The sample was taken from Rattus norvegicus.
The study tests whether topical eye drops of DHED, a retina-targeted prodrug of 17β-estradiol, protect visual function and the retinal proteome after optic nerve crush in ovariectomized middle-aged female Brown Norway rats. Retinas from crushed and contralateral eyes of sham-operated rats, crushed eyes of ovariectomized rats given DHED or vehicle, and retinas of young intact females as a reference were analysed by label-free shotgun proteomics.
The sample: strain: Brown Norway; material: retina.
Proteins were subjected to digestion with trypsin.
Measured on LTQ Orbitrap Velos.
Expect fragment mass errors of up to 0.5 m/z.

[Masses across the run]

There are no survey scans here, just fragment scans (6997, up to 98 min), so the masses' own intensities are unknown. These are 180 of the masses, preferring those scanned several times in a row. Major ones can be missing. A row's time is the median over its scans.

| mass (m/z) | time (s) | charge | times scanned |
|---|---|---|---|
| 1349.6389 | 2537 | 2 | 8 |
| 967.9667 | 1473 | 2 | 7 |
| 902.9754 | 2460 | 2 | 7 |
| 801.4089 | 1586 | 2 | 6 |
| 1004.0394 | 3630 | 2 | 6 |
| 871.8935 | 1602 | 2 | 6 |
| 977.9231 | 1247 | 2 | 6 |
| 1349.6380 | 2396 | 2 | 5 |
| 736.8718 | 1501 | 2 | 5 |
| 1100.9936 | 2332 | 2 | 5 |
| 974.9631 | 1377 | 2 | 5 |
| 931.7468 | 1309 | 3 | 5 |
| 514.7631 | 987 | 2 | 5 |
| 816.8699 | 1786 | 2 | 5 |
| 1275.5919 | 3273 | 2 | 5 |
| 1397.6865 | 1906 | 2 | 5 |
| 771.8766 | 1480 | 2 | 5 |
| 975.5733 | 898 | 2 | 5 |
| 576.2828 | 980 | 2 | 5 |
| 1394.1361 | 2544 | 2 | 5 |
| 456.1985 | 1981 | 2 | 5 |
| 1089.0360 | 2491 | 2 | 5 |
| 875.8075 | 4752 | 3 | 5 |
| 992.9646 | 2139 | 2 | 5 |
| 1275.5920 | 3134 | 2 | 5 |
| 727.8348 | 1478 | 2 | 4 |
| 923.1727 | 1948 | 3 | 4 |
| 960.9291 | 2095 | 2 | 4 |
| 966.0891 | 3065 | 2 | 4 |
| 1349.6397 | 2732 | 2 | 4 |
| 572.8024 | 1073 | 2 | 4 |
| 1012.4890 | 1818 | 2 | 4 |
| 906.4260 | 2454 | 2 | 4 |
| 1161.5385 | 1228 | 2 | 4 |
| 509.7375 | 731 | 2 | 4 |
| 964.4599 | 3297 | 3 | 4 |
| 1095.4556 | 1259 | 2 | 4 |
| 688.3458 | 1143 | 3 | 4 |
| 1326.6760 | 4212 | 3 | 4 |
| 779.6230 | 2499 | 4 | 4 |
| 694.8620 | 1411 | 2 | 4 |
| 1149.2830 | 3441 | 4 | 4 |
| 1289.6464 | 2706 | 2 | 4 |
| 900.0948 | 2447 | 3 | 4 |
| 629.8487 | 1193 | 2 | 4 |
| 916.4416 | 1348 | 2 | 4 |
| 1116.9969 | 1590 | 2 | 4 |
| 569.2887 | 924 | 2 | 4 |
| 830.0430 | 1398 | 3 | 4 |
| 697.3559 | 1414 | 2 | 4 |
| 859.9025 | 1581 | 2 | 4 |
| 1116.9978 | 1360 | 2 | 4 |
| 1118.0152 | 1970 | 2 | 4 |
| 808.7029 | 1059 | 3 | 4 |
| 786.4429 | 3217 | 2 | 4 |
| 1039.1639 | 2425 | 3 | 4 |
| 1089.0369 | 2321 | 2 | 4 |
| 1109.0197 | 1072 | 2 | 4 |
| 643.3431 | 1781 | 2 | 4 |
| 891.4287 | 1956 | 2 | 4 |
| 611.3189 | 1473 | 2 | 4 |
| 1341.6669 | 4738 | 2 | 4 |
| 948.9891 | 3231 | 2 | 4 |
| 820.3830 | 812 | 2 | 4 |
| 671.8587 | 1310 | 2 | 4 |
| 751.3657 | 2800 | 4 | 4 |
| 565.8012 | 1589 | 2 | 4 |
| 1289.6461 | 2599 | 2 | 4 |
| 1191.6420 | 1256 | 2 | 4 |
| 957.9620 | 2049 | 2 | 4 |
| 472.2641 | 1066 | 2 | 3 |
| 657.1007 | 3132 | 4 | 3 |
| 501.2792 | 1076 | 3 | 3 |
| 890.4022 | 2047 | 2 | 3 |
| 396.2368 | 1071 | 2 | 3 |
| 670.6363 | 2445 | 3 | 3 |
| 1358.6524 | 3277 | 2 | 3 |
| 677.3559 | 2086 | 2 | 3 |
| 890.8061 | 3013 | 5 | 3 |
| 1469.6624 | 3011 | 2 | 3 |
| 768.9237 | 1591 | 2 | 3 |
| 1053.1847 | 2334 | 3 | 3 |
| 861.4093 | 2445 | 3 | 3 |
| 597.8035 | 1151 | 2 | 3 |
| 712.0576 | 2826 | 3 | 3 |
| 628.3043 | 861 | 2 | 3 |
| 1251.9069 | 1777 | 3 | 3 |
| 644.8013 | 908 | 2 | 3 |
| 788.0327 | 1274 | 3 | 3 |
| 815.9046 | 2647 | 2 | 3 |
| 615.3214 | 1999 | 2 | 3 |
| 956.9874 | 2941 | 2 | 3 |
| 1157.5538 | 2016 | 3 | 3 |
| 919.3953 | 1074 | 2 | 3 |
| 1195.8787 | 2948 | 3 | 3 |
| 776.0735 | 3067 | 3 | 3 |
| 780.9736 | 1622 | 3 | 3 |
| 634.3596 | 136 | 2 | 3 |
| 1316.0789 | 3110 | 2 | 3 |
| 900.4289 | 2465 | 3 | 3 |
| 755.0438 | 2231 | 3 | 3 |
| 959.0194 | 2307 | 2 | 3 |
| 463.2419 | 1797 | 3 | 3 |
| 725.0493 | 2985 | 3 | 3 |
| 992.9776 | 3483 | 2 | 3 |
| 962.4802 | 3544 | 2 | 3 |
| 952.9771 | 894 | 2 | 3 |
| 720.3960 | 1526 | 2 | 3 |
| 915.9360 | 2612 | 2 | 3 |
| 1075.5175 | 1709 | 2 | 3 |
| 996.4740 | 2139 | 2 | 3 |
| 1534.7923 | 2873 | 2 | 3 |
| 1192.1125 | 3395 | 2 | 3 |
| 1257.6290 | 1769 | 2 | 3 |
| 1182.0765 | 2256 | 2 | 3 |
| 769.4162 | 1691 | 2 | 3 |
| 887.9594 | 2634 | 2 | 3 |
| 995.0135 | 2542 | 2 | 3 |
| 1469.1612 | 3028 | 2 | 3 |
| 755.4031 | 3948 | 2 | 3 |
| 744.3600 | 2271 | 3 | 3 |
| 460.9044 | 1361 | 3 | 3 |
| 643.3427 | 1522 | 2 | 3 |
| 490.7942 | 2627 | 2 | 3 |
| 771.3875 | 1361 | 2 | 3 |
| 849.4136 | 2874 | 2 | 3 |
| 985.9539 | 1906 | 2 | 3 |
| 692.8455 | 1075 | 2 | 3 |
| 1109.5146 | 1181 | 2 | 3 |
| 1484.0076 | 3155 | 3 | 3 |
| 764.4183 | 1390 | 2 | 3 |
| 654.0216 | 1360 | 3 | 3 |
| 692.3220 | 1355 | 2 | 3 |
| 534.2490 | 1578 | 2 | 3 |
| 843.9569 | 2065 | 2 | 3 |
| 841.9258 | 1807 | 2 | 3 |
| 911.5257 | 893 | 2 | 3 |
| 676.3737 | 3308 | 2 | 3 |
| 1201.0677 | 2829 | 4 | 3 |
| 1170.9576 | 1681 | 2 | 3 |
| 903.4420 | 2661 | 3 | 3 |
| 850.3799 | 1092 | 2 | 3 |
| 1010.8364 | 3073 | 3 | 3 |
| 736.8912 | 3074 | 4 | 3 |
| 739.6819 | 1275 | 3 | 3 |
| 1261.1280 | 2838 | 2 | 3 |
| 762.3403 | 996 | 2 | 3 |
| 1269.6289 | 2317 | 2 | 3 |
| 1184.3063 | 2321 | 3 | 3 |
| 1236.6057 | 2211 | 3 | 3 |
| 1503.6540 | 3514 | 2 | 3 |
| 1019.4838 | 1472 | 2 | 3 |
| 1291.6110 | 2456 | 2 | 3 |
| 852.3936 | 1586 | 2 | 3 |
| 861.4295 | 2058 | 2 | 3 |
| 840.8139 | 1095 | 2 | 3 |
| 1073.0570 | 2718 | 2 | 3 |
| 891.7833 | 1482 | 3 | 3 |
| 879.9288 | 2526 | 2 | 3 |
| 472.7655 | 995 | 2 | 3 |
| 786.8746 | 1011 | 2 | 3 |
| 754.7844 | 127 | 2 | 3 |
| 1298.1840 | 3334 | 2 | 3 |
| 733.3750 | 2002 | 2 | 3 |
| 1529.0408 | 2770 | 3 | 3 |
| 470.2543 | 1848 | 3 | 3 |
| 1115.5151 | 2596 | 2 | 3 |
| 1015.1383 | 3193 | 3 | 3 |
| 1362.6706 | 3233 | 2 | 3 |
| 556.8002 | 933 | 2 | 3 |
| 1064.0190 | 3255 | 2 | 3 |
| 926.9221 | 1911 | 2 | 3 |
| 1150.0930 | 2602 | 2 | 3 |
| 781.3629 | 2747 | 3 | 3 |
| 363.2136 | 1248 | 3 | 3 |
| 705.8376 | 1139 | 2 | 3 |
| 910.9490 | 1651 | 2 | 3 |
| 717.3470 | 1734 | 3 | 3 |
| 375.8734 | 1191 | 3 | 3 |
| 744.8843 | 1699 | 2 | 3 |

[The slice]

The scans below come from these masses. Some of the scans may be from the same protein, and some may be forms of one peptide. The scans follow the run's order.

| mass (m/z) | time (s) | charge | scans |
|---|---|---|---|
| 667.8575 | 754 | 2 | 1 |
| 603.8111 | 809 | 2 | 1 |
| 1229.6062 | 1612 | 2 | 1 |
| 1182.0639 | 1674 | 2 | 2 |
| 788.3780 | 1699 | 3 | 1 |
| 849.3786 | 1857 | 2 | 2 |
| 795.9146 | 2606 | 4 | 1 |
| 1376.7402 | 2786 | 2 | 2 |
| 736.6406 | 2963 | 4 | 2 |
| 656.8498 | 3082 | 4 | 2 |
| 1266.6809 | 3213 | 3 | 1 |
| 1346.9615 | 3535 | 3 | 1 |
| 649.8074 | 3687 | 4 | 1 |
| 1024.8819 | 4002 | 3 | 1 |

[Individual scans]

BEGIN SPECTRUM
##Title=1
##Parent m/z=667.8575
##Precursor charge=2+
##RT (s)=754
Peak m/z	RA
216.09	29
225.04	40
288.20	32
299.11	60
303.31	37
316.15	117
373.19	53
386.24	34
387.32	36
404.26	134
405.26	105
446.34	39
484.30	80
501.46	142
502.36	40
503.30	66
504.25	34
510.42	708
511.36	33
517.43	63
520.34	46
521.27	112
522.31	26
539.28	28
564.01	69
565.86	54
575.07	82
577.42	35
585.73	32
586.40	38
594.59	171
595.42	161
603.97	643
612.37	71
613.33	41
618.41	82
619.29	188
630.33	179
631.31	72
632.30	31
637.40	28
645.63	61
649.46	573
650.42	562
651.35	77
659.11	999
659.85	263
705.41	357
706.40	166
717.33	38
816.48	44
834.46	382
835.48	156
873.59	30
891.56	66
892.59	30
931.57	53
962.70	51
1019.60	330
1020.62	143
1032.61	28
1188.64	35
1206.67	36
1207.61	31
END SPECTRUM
Peaks accounted for: 303.31 y2, 404.26 y3, 517.43 y4, 618.41 y5, 705.41 y6, 834.46 y7, 962.70 y8, 1019.60 y9, 510.42 y9^2+, 575.07 y10^2+, 316.15 b2, 373.19 b3, 630.33 b5, 717.33 b6, 931.57 b8, 1032.61 b9, 1188.64 b10, 386.24 y3-H2O, 387.32 y3-NH3, 816.48 y7-H2O, 484.30 b4-NH3, 612.37 b5-H2O, 288.20 a2, 659.11 parent-H2O^2+, 631.31 b5 isotope, 706.40 y6 isotope, 835.48 y7 isotope, 1020.62 y9 isotope
Best candidate: WEGKESTITRK
Posterior probability: 99%

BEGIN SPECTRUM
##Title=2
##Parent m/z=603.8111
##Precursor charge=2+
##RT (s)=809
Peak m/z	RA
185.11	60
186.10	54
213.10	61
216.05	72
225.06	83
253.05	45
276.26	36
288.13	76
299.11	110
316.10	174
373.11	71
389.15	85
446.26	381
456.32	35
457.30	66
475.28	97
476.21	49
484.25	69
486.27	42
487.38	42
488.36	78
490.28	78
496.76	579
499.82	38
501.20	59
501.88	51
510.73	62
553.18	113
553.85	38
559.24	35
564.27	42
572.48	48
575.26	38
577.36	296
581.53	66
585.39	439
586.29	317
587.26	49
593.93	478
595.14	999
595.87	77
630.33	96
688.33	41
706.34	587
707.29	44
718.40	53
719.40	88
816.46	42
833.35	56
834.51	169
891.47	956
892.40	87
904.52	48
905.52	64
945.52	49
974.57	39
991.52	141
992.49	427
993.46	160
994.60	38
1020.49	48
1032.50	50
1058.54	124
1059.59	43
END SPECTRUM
Relative to scan 1, this peptide measures about 128.09 Da lighter. Recurring here: scan 1's b2, b3, b5 and b9. Shifted by that mass: that scan's y3 to 276.26 (y2 here), y4 to 389.15 (y3 here), y5 to 490.28 (y4 here), y6 to 577.36 (y5 here), y7 to 706.34 (y6 here).
Peaks accounted for: 276.26 y2, 389.15 y3, 490.28 y4, 577.36 y5, 706.34 y6, 834.51 y7, 891.47 y8, 446.26 y8^2+, 1020.49 y9, 510.73 y9^2+, 316.10 b2, 373.11 b3, 501.20 b4, 630.33 b5, 1032.50 b9, 559.24 y5-H2O, 688.33 y6-H2O, 816.46 y7-H2O, 299.11 b2-NH3, 484.25 b4-NH3, 288.13 a2, 595.14 parent-H2O^2+, 707.29 y6 isotope, 892.40 y8 isotope
Best candidate: WEGKESTITR
Posterior probability: 99%

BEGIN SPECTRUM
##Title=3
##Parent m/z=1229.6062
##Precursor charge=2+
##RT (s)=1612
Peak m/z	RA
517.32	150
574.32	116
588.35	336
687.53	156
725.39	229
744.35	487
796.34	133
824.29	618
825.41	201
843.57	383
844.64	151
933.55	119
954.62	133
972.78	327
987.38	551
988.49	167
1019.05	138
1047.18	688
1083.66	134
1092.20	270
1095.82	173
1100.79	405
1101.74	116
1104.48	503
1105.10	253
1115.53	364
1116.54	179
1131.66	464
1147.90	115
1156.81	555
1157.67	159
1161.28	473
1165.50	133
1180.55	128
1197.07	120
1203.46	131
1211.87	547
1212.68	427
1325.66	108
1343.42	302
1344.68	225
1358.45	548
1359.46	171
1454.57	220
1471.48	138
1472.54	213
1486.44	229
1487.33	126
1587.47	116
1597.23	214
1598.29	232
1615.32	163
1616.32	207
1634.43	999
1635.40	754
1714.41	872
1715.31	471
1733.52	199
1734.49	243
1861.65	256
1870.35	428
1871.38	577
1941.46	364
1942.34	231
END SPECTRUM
Peaks accounted for: 517.32 y4, 588.35 y5, 687.53 y6, 744.35 y7, 843.57 y8, 1100.79 y10, 1343.42 y12, 1471.48 y13, 1634.43 y14, 1861.65 y16, 1047.18 y18^2+, 1104.48 y19^2+, 1161.28 y20^2+, 725.39 b6, 824.29 b7, 987.38 b8, 1115.53 b9, 1358.45 b11, 1486.44 b12, 1092.20 b19^2+, 1156.81 b20^2+, 1325.66 y12-H2O, 796.34 a7, 825.41 b7 isotope, 844.64 y8 isotope, 988.49 b8 isotope, 1101.74 y10 isotope, 1116.54 b9 isotope, 1359.46 b11 isotope, 1487.33 b12 isotope, 1635.40 y14 isotope
Best candidate: HIDC[+57.0215]AQVYQNEKEVGVALQEK
Posterior probability: 99%

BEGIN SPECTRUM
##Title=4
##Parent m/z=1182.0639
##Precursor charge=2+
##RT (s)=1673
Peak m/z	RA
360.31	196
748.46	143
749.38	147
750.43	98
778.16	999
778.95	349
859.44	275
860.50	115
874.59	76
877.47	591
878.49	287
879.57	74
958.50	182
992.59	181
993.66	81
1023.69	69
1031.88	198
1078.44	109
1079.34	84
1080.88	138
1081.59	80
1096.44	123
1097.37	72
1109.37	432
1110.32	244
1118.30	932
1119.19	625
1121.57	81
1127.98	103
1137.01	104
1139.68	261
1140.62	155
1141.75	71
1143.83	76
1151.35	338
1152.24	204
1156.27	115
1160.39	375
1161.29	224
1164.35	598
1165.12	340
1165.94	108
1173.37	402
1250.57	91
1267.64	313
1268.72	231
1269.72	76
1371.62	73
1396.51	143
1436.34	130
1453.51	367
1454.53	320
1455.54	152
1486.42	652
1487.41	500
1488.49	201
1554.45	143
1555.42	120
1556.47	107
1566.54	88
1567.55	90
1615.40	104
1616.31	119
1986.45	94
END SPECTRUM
Peaks accounted for: 360.31 y3, 748.46 y7, 877.47 y8, 992.59 y9, 1139.68 y10, 1267.64 y11, 1396.51 y12, 1453.51 y13, 1566.54 y14, 1031.88 y18^2+, 1080.88 y19^2+, 1096.44 b10, 1371.62 b12, 1486.42 b13, 1109.37 b20^2+, 859.44 y8-H2O, 1121.57 y10-H2O, 1250.57 y11-NH3, 1078.44 b10-H2O, 1173.37 parent-H2O^2+, 860.50 y8-H2O isotope, 878.49 y8 isotope, 993.66 y9 isotope, 1079.34 b10-H2O isotope, 1097.37 b10 isotope, 1140.62 y10 isotope, 1268.72 y11 isotope, 1454.53 y13 isotope, 1487.41 b13 isotope, 1567.55 y14 isotope
Best candidate: TTVFSC[+57.0215]TLGEKFDETTADGRK
Posterior probability: 99%

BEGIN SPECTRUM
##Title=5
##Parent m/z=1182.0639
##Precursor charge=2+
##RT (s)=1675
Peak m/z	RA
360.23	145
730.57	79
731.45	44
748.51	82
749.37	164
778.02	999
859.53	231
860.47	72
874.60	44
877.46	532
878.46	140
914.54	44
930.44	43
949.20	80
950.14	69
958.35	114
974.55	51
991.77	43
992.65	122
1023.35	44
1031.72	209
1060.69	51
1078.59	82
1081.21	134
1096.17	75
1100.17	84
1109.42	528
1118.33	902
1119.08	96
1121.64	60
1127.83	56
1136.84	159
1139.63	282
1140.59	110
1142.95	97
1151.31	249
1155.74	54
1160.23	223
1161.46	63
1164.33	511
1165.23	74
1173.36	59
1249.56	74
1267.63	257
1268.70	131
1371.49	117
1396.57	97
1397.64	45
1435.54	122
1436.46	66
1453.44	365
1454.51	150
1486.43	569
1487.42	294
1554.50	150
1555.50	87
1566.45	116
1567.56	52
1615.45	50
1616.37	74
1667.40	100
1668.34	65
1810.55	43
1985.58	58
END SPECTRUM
The same precursor as scan 4 and at about the same time. Shared peaks include that scan's y8, y9, y10, y11, y12, y13, y18^2+ and y19^2+.
Peaks accounted for: 360.23 y3, 748.51 y7, 877.46 y8, 992.65 y9, 1139.63 y10, 1267.63 y11, 1396.57 y12, 1453.44 y13, 914.54 y16^2+, 958.35 y17^2+, 1031.72 y18^2+, 1081.21 y19^2+, 1371.49 b12, 1486.43 b13, 1109.42 b20^2+, 730.57 y7-H2O, 974.55 y9-H2O, 1121.64 y10-H2O, 1249.56 y11-H2O, 1435.54 y13-H2O, 1078.59 b10-H2O, 949.20 y17-H2O^2+ or b9-H2O, 878.46 y8 isotope, 1140.59 y10 isotope, 1268.70 y11 isotope, 1397.64 y12 isotope, 1436.46 y13-H2O isotope, 1454.51 y13 isotope, 1487.42 b13 isotope
Best candidate: TTVFSC[+57.0215]TLGEKFDETTADGRK
Posterior probability: 99%

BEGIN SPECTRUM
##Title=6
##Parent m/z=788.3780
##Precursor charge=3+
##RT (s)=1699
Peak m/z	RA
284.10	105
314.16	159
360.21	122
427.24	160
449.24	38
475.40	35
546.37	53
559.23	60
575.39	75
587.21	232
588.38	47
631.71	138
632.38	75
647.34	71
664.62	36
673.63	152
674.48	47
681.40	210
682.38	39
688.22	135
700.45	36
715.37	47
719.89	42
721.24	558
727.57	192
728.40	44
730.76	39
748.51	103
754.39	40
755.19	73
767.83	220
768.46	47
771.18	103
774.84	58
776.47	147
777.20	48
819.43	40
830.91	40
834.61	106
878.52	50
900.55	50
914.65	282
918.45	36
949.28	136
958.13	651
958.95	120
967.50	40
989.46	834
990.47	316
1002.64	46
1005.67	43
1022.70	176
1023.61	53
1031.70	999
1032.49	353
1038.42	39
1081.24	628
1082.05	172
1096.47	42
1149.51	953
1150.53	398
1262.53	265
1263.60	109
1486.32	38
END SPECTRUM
Same neutral mass as scan 4, in a different charge state and at about the same time. Recurring here: that scan's b10, y3, y7, y18^2+ and y19^2+.
Peaks accounted for: 360.21 y3, 475.40 y4, 546.37 y5, 647.34 y6, 748.51 y7, 727.57 y13^2+, 834.61 y15^2+, 914.65 y16^2+, 958.13 y17^2+, 1031.70 y18^2+, 688.22 y18^3+, 1081.24 y19^2+, 721.24 y19^3+, 449.24 b4, 967.50 b9, 1096.47 b10, 1002.64 b18^2+, 774.84 y14-H2O^2+, 284.10 b3-H2O, 900.55 b16-H2O^2+
Best candidate: TTVFSC[+57.0215]TLGEKFDETTADGRK
Posterior probability: 99%

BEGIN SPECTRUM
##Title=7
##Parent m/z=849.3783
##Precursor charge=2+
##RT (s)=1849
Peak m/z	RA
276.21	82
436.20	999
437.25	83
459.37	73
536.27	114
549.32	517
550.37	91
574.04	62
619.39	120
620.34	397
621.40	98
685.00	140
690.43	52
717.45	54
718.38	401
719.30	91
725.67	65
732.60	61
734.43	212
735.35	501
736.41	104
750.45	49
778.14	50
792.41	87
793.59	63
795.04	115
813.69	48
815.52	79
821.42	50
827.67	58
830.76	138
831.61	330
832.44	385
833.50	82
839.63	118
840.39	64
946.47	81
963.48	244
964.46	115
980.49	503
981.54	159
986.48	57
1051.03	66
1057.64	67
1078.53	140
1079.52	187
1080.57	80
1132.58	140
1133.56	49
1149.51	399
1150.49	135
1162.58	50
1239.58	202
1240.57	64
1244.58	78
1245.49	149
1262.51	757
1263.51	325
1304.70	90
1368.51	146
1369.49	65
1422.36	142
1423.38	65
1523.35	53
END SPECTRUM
Peaks accounted for: 276.21 y2, 436.20 y3, 549.32 y4, 620.34 y5, 735.35 y6, 980.49 y8, 1079.52 y9, 1239.58 y10, 1368.51 y11, 685.00 y11^2+, 734.43 y12^2+, 459.37 b4, 619.39 b5, 718.38 b6, 963.48 b8, 1078.53 b9, 1149.51 b10, 1262.51 b11, 717.45 y6-H2O, 946.47 b8-NH3, 1244.58 b11-H2O, 1245.49 b11-NH3, 690.43 a6, 821.42 a7, 437.25 y3 isotope, 550.37 y4 isotope, 621.40 y5 isotope, 719.30 b6 isotope, 736.41 y6 isotope, 964.46 b8 isotope, 981.54 y8 isotope, 1080.57 y9 isotope, 1150.49 b10 isotope, 1240.57 y10 isotope, 1263.51 b11 isotope, 1369.49 y11 isotope
Best candidate: MVVEC[+57.0215]VMNN[+0.9840]AIC[+57.0215]TR
Posterior probability: 75%
Other contenders: MVVEC[+57.0215]VMN[+0.9840]NAIC[+57.0215]TR (prob. 25%)
Positional isomers that this scan does not fully resolve.

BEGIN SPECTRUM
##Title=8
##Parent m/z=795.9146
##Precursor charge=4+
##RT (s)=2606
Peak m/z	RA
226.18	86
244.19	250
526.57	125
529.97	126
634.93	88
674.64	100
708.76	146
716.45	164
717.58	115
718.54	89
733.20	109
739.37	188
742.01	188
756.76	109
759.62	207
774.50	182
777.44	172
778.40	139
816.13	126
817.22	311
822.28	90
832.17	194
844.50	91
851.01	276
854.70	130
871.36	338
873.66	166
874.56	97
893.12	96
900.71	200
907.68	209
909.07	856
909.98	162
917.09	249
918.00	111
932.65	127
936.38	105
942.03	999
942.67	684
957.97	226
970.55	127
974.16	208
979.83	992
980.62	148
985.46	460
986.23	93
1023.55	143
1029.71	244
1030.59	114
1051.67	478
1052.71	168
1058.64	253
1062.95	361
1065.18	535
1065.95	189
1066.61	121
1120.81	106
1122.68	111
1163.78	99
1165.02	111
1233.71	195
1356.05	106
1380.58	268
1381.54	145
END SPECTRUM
Peaks accounted for: 674.64 y11^2+, 832.17 y14^2+, 942.03 y16^2+, 822.28 y21^3+, 974.16 b18^2+, 244.19 y2-NH3
Best candidate: M[+15.9949]GKLISATVHEDGYEVSIRLNYIQVSNK
Posterior probability: 75%

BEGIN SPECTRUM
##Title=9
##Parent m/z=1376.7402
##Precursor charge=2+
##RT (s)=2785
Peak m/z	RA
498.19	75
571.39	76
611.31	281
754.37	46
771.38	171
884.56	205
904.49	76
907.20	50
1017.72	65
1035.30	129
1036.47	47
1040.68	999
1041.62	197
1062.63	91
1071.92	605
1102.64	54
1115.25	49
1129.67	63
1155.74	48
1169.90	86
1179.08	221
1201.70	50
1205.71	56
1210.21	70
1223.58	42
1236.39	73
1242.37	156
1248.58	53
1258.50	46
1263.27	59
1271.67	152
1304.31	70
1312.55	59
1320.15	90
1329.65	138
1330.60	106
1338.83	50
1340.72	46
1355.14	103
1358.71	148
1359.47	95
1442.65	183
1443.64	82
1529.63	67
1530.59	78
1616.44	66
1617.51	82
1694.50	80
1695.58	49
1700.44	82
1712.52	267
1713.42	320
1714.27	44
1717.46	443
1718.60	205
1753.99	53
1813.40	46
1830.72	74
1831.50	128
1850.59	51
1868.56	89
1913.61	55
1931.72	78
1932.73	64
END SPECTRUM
Peaks accounted for: 571.39 y5, 771.38 y7, 884.56 y8, 1040.68 y10, 1155.74 y11, 1242.37 y12, 1329.65 y13, 1442.65 y14, 1529.63 y15, 1717.46 y17, 1830.72 y18, 1931.72 y19, 1071.92 y21^2+, 1179.08 y23^2+, 1271.67 y25^2+, 1320.15 y26^2+, 611.31 b6, 1035.30 b10, 1223.58 b12, 1712.52 b17, 754.37 y7-NH3, 1312.55 y13-NH3, 1062.63 y21-H2O^2+, 904.49 b9-H2O, 1036.47 b10 isotope, 1041.62 y10 isotope, 1330.60 y13 isotope, 1443.64 y14 isotope, 1530.59 y15 isotope, 1713.42 b17 isotope, 1718.60 y17 isotope, 1932.73 y19 isotope
Best candidate: IPADVDPLTITSSLSSDGVLTVNGPRK
Posterior probability: 99%

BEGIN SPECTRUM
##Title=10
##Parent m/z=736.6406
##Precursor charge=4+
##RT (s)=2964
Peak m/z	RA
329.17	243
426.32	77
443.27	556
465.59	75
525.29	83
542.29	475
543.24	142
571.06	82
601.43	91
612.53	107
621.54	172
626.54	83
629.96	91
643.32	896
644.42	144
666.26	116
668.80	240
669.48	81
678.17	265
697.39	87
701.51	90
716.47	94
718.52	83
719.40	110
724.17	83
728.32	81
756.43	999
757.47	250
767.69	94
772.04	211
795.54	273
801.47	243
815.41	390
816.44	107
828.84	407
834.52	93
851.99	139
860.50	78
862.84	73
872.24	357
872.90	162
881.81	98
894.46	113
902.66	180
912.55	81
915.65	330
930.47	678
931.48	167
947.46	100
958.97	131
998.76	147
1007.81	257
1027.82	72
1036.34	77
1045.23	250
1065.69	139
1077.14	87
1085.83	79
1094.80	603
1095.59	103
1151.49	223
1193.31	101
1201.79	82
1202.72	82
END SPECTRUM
Peaks accounted for: 329.17 y3, 443.27 y4, 542.29 y5, 643.32 y6, 756.43 y7, 912.55 y9, 701.51 y14^2+, 795.54 y16^2+, 851.99 y17^2+, 902.66 y18^2+, 716.47 b6, 930.47 b8, 465.59 b8^2+, 571.06 b10^2+, 621.54 b11^2+, 728.32 b13^2+, 772.04 b14^2+, 872.24 b16^2+, 915.65 b17^2+, 1045.23 b20^2+, 1094.80 b21^2+, 1201.79 b23^2+, 426.32 y4-NH3, 525.29 y5-NH3, 894.46 y9-H2O, 862.84 b16-H2O^2+, 1085.83 b21-H2O^2+, 601.43 b5 or y12^2+, 815.41 b7 or b15^2+, 958.97 y19^2+ or b18^2+, 1007.81 y20^2+ or b19-H2O^2+, 543.24 y5 isotope, 644.42 y6 isotope, 757.47 y7 isotope, 931.48 b8 isotope
Best candidate: YRIPADVDPLTITSSLSSDGVLTVNGPR
Posterior probability: 99%

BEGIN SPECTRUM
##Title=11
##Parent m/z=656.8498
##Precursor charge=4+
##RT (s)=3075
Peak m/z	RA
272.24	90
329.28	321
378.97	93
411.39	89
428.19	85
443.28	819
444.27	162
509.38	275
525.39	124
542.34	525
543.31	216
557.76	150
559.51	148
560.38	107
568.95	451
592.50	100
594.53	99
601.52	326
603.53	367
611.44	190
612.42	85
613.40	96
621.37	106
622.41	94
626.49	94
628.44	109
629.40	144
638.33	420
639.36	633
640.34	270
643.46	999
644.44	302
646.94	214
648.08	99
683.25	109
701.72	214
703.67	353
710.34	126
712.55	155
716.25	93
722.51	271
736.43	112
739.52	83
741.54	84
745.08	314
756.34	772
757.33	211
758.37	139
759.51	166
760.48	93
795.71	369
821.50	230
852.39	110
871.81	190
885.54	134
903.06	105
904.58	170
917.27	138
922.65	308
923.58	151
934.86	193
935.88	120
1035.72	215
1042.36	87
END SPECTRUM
Against scan 9, the neutral mass is about 128.10 Da lighter. Shared peaks include scan 9's b6 and b10. Moved by the same mass: that scan's y5 to 443.28 (y4 here), y7 to 643.46 (y6 here).
Peaks accounted for: 272.24 y2, 329.28 y3, 443.28 y4, 542.34 y5, 643.46 y6, 378.97 y7^2+, 601.52 y12^2+, 701.72 y14^2+, 745.08 y15^2+, 795.71 y16^2+, 611.44 b6, 821.50 b8, 922.65 b9, 1035.72 b10, 712.55 b14^2+, 885.54 b18^2+, 1042.36 b21^2+, 525.39 y5-NH3, 739.52 y7-NH3, 904.58 b9-H2O, 646.94 b13-H2O^2+, 703.67 b14-H2O^2+, 756.34 b15^2+ or y7, 444.27 y4 isotope, 543.31 y5 isotope, 612.42 b6 isotope, 644.44 y6 isotope, 923.58 b9 isotope
Best candidate: IPADVDPLTITSSLSSDGVLTVNGPR
Posterior probability: 99%

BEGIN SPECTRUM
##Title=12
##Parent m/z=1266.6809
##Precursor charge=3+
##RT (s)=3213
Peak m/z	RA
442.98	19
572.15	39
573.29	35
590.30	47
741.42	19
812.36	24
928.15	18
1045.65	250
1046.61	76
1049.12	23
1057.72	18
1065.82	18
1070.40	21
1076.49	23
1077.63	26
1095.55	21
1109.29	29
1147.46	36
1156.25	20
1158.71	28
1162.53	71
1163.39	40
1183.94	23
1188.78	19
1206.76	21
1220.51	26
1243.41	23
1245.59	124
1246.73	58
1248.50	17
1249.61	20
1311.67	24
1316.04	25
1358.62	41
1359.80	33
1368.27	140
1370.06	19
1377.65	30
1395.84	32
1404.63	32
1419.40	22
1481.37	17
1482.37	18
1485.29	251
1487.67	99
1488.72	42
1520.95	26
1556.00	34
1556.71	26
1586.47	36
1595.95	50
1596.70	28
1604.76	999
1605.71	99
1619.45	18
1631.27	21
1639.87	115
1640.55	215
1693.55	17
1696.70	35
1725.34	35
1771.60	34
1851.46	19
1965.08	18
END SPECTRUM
Peaks accounted for: 1045.65 y10, 1158.71 y11, 1245.59 y12, 1358.62 y13, 1487.67 y14, 1162.53 y22^2+, 1316.04 y25^2+, 1485.29 y28^2+, 1520.95 y29^2+, 1604.76 y31^2+, 1070.40 y31^3+, 1640.55 y32^2+, 1696.70 y33^2+, 1725.34 y34^2+, 590.30 b6, 1220.51 b24^2+, 1639.87 b32^2+, 572.15 b6-H2O, 812.36 b9-NH3, 1249.61 b13-NH3, 1311.67 b26-H2O^2+, 1368.27 b27-H2O^2+, 1046.61 y10 isotope, 1246.73 y12 isotope, 1359.80 y13 isotope, 1488.72 y14 isotope
Best candidate: NSFGLAPAAPLQVHAPLSPNQTVEISLPLNTVGSVMK
Posterior probability: 99%

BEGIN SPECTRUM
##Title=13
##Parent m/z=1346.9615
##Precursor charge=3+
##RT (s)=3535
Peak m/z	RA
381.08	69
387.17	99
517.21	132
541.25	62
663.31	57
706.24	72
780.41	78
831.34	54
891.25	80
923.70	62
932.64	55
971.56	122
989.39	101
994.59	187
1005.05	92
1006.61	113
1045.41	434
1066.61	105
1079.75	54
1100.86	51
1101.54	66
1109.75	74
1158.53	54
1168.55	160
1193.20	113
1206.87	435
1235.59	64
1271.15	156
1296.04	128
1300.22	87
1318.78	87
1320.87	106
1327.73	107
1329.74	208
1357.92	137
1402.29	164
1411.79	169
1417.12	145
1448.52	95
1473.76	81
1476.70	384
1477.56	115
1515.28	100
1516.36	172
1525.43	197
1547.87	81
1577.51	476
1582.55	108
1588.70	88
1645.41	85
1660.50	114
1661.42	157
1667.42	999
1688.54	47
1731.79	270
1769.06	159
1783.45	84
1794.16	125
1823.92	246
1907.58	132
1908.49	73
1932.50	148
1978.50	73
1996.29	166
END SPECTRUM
Peaks accounted for: 994.59 y8, 1206.87 y10, 1448.52 y12, 1577.51 y13, 1066.61 y18^2+, 1525.43 y25^2+, 1079.75 y26^3+, 1667.42 y27^2+, 1731.79 y28^2+, 1271.15 y31^3+, 706.24 b6, 989.39 b8, 1907.58 b15, 1296.04 b21^2+, 1417.12 b23^2+, 1769.06 b29^2+, 1101.54 b9-NH3, 1045.41 b17-H2O^2+, 1158.53 b19-H2O^2+, 1908.49 b15 isotope
Best candidate: EVYGKEPWEC[+57.0215]EEEELAEILQEELPDAEKYEINK
Posterior probability: 90%

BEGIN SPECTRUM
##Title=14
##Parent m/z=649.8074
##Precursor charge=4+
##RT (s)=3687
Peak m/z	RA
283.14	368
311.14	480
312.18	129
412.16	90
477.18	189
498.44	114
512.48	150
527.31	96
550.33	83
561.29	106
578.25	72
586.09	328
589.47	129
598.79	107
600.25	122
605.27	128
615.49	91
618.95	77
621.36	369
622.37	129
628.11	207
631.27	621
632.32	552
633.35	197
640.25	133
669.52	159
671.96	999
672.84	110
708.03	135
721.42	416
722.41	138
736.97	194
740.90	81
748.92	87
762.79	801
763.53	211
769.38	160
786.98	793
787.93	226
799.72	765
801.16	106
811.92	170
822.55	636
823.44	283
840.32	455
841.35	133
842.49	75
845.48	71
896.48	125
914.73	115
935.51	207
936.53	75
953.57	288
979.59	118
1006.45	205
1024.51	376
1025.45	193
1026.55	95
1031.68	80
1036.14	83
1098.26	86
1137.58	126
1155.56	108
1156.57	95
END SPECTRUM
Peaks accounted for: 550.33 y8^2+, 621.36 y10^2+, 671.96 y11^2+, 721.42 y12^2+, 786.98 y13^2+, 822.55 y14^2+, 914.73 y16^2+, 762.79 y20^3+, 811.92 y21^3+, 311.14 b2, 412.16 b3, 527.31 b4, 640.25 b5, 769.38 b6, 840.32 b7, 953.57 b8, 1024.51 b9, 1155.56 b10, 578.25 b10^2+, 628.11 b11^2+, 1006.45 b9-H2O, 1137.58 b10-H2O, 618.95 b11-H2O^2+, 669.52 b12-H2O^2+, 283.14 a2, 935.51 b8-H2O or y7-NH3, 841.35 b7 isotope, 1025.45 b9 isotope, 1156.57 b10 isotope
Best candidate: YFTDLEALAMVTAAFC[+57.0215]HDIDHR
Posterior probability: 99%

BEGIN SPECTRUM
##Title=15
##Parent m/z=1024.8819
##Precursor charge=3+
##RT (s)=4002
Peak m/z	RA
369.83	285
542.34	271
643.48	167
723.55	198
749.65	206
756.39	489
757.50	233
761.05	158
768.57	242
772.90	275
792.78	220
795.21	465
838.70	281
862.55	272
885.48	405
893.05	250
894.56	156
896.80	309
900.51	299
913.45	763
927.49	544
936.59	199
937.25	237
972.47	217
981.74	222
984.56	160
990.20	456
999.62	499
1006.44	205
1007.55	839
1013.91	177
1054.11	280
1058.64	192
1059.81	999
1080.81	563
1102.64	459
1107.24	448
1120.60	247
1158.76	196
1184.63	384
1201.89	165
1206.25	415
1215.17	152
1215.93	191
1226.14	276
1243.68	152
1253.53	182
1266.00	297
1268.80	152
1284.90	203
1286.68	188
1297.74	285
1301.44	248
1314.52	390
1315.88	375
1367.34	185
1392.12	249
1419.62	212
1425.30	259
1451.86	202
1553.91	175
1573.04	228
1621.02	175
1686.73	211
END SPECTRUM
Peaks accounted for: 542.34 y5, 643.48 y6, 756.39 y7, 1314.52 y13, 795.21 y16^2+, 1007.55 y20^2+, 1058.64 b9, 1268.80 b11, 792.78 b14^2+, 1080.81 b20^2+, 1158.76 b22^2+, 772.90 b22^3+, 1215.17 b23^2+, 1266.00 b24^2+, 894.56 y9-H2O, 1184.63 y12-NH3, 1297.74 y13-NH3, 1206.25 b23-H2O^2+, 757.50 y7 isotope
Best candidate: KYRIPADVDPLTITSSLSSDGVLTVNGPR at M+1
Posterior probability: 25%
Other contenders: KYR[+0.9840]IPADVDPLTITSSLSSDGVLTVNGPR (prob. 10%)
The extra dalton could be deamidation or an isotope peak.

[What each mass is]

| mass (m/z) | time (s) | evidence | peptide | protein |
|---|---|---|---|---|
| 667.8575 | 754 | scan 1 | WEGKESTITRK | Fabp5 |
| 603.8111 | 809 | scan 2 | WEGKESTITR | Fabp5 |
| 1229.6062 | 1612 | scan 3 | HIDC[+57.0215]AQVYQNEKEVGVALQEK | Akr1b1 |
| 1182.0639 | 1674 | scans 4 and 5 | TTVFSC[+57.0215]TLGEKFDETTADGRK | Fabp5 |
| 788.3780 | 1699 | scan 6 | TTVFSC[+57.0215]TLGEKFDETTADGRK | Fabp5 |
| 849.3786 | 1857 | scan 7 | MVVEC[+57.0215]VMNN[+0.9840]AIC[+57.0215]TR (site uncertain) | Fabp5 |
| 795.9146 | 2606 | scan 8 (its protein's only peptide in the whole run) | M[+15.9949]GKLISATVHEDGYEVSIRLNYIQVSNK (uncertain) | Dzank1, if the peptide is right (rests on one peptide) |
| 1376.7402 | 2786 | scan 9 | IPADVDPLTITSSLSSDGVLTVNGPRK | Cryab |
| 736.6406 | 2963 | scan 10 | YRIPADVDPLTITSSLSSDGVLTVNGPR | Cryab |
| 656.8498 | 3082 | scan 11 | IPADVDPLTITSSLSSDGVLTVNGPR | Cryab |
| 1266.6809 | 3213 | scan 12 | NSFGLAPAAPLQVHAPLSPNQTVEISLPLNTVGSVMK | Ap1b1 |
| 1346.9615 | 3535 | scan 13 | EVYGKEPWEC[+57.0215]EEEELAEILQEELPDAEKYEINK | Pde6a |
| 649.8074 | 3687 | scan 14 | YFTDLEALAMVTAAFC[+57.0215]HDIDHR | Pde6a |
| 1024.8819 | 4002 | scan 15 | KYRIPADVDPLTITSSLSSDGVLTVNGPR at M+1 (only a guess) | Cryab, if the peptide is right |

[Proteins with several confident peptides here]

- Scans 1, 2, 4, 5, 6 and 7: 4 peptides of Fatty acid-binding protein 5 (Fabp5, P55053). These scans cover residues 62-82, 100-110 and 116-129 of its 135 residues.
- Scans 9, 10 and 11: 3 peptides of Alpha-crystallin B chain (Cryab, P23928). These scans cover residues 122-150 of its 175 residues. Scan 15 may belong here too.
- Scans 13 and 14: 2 peptides of Phosphodiesterase (Pde6a, D3Z8C9). These scans cover residues 473-505 and 583-604 of its 860 residues.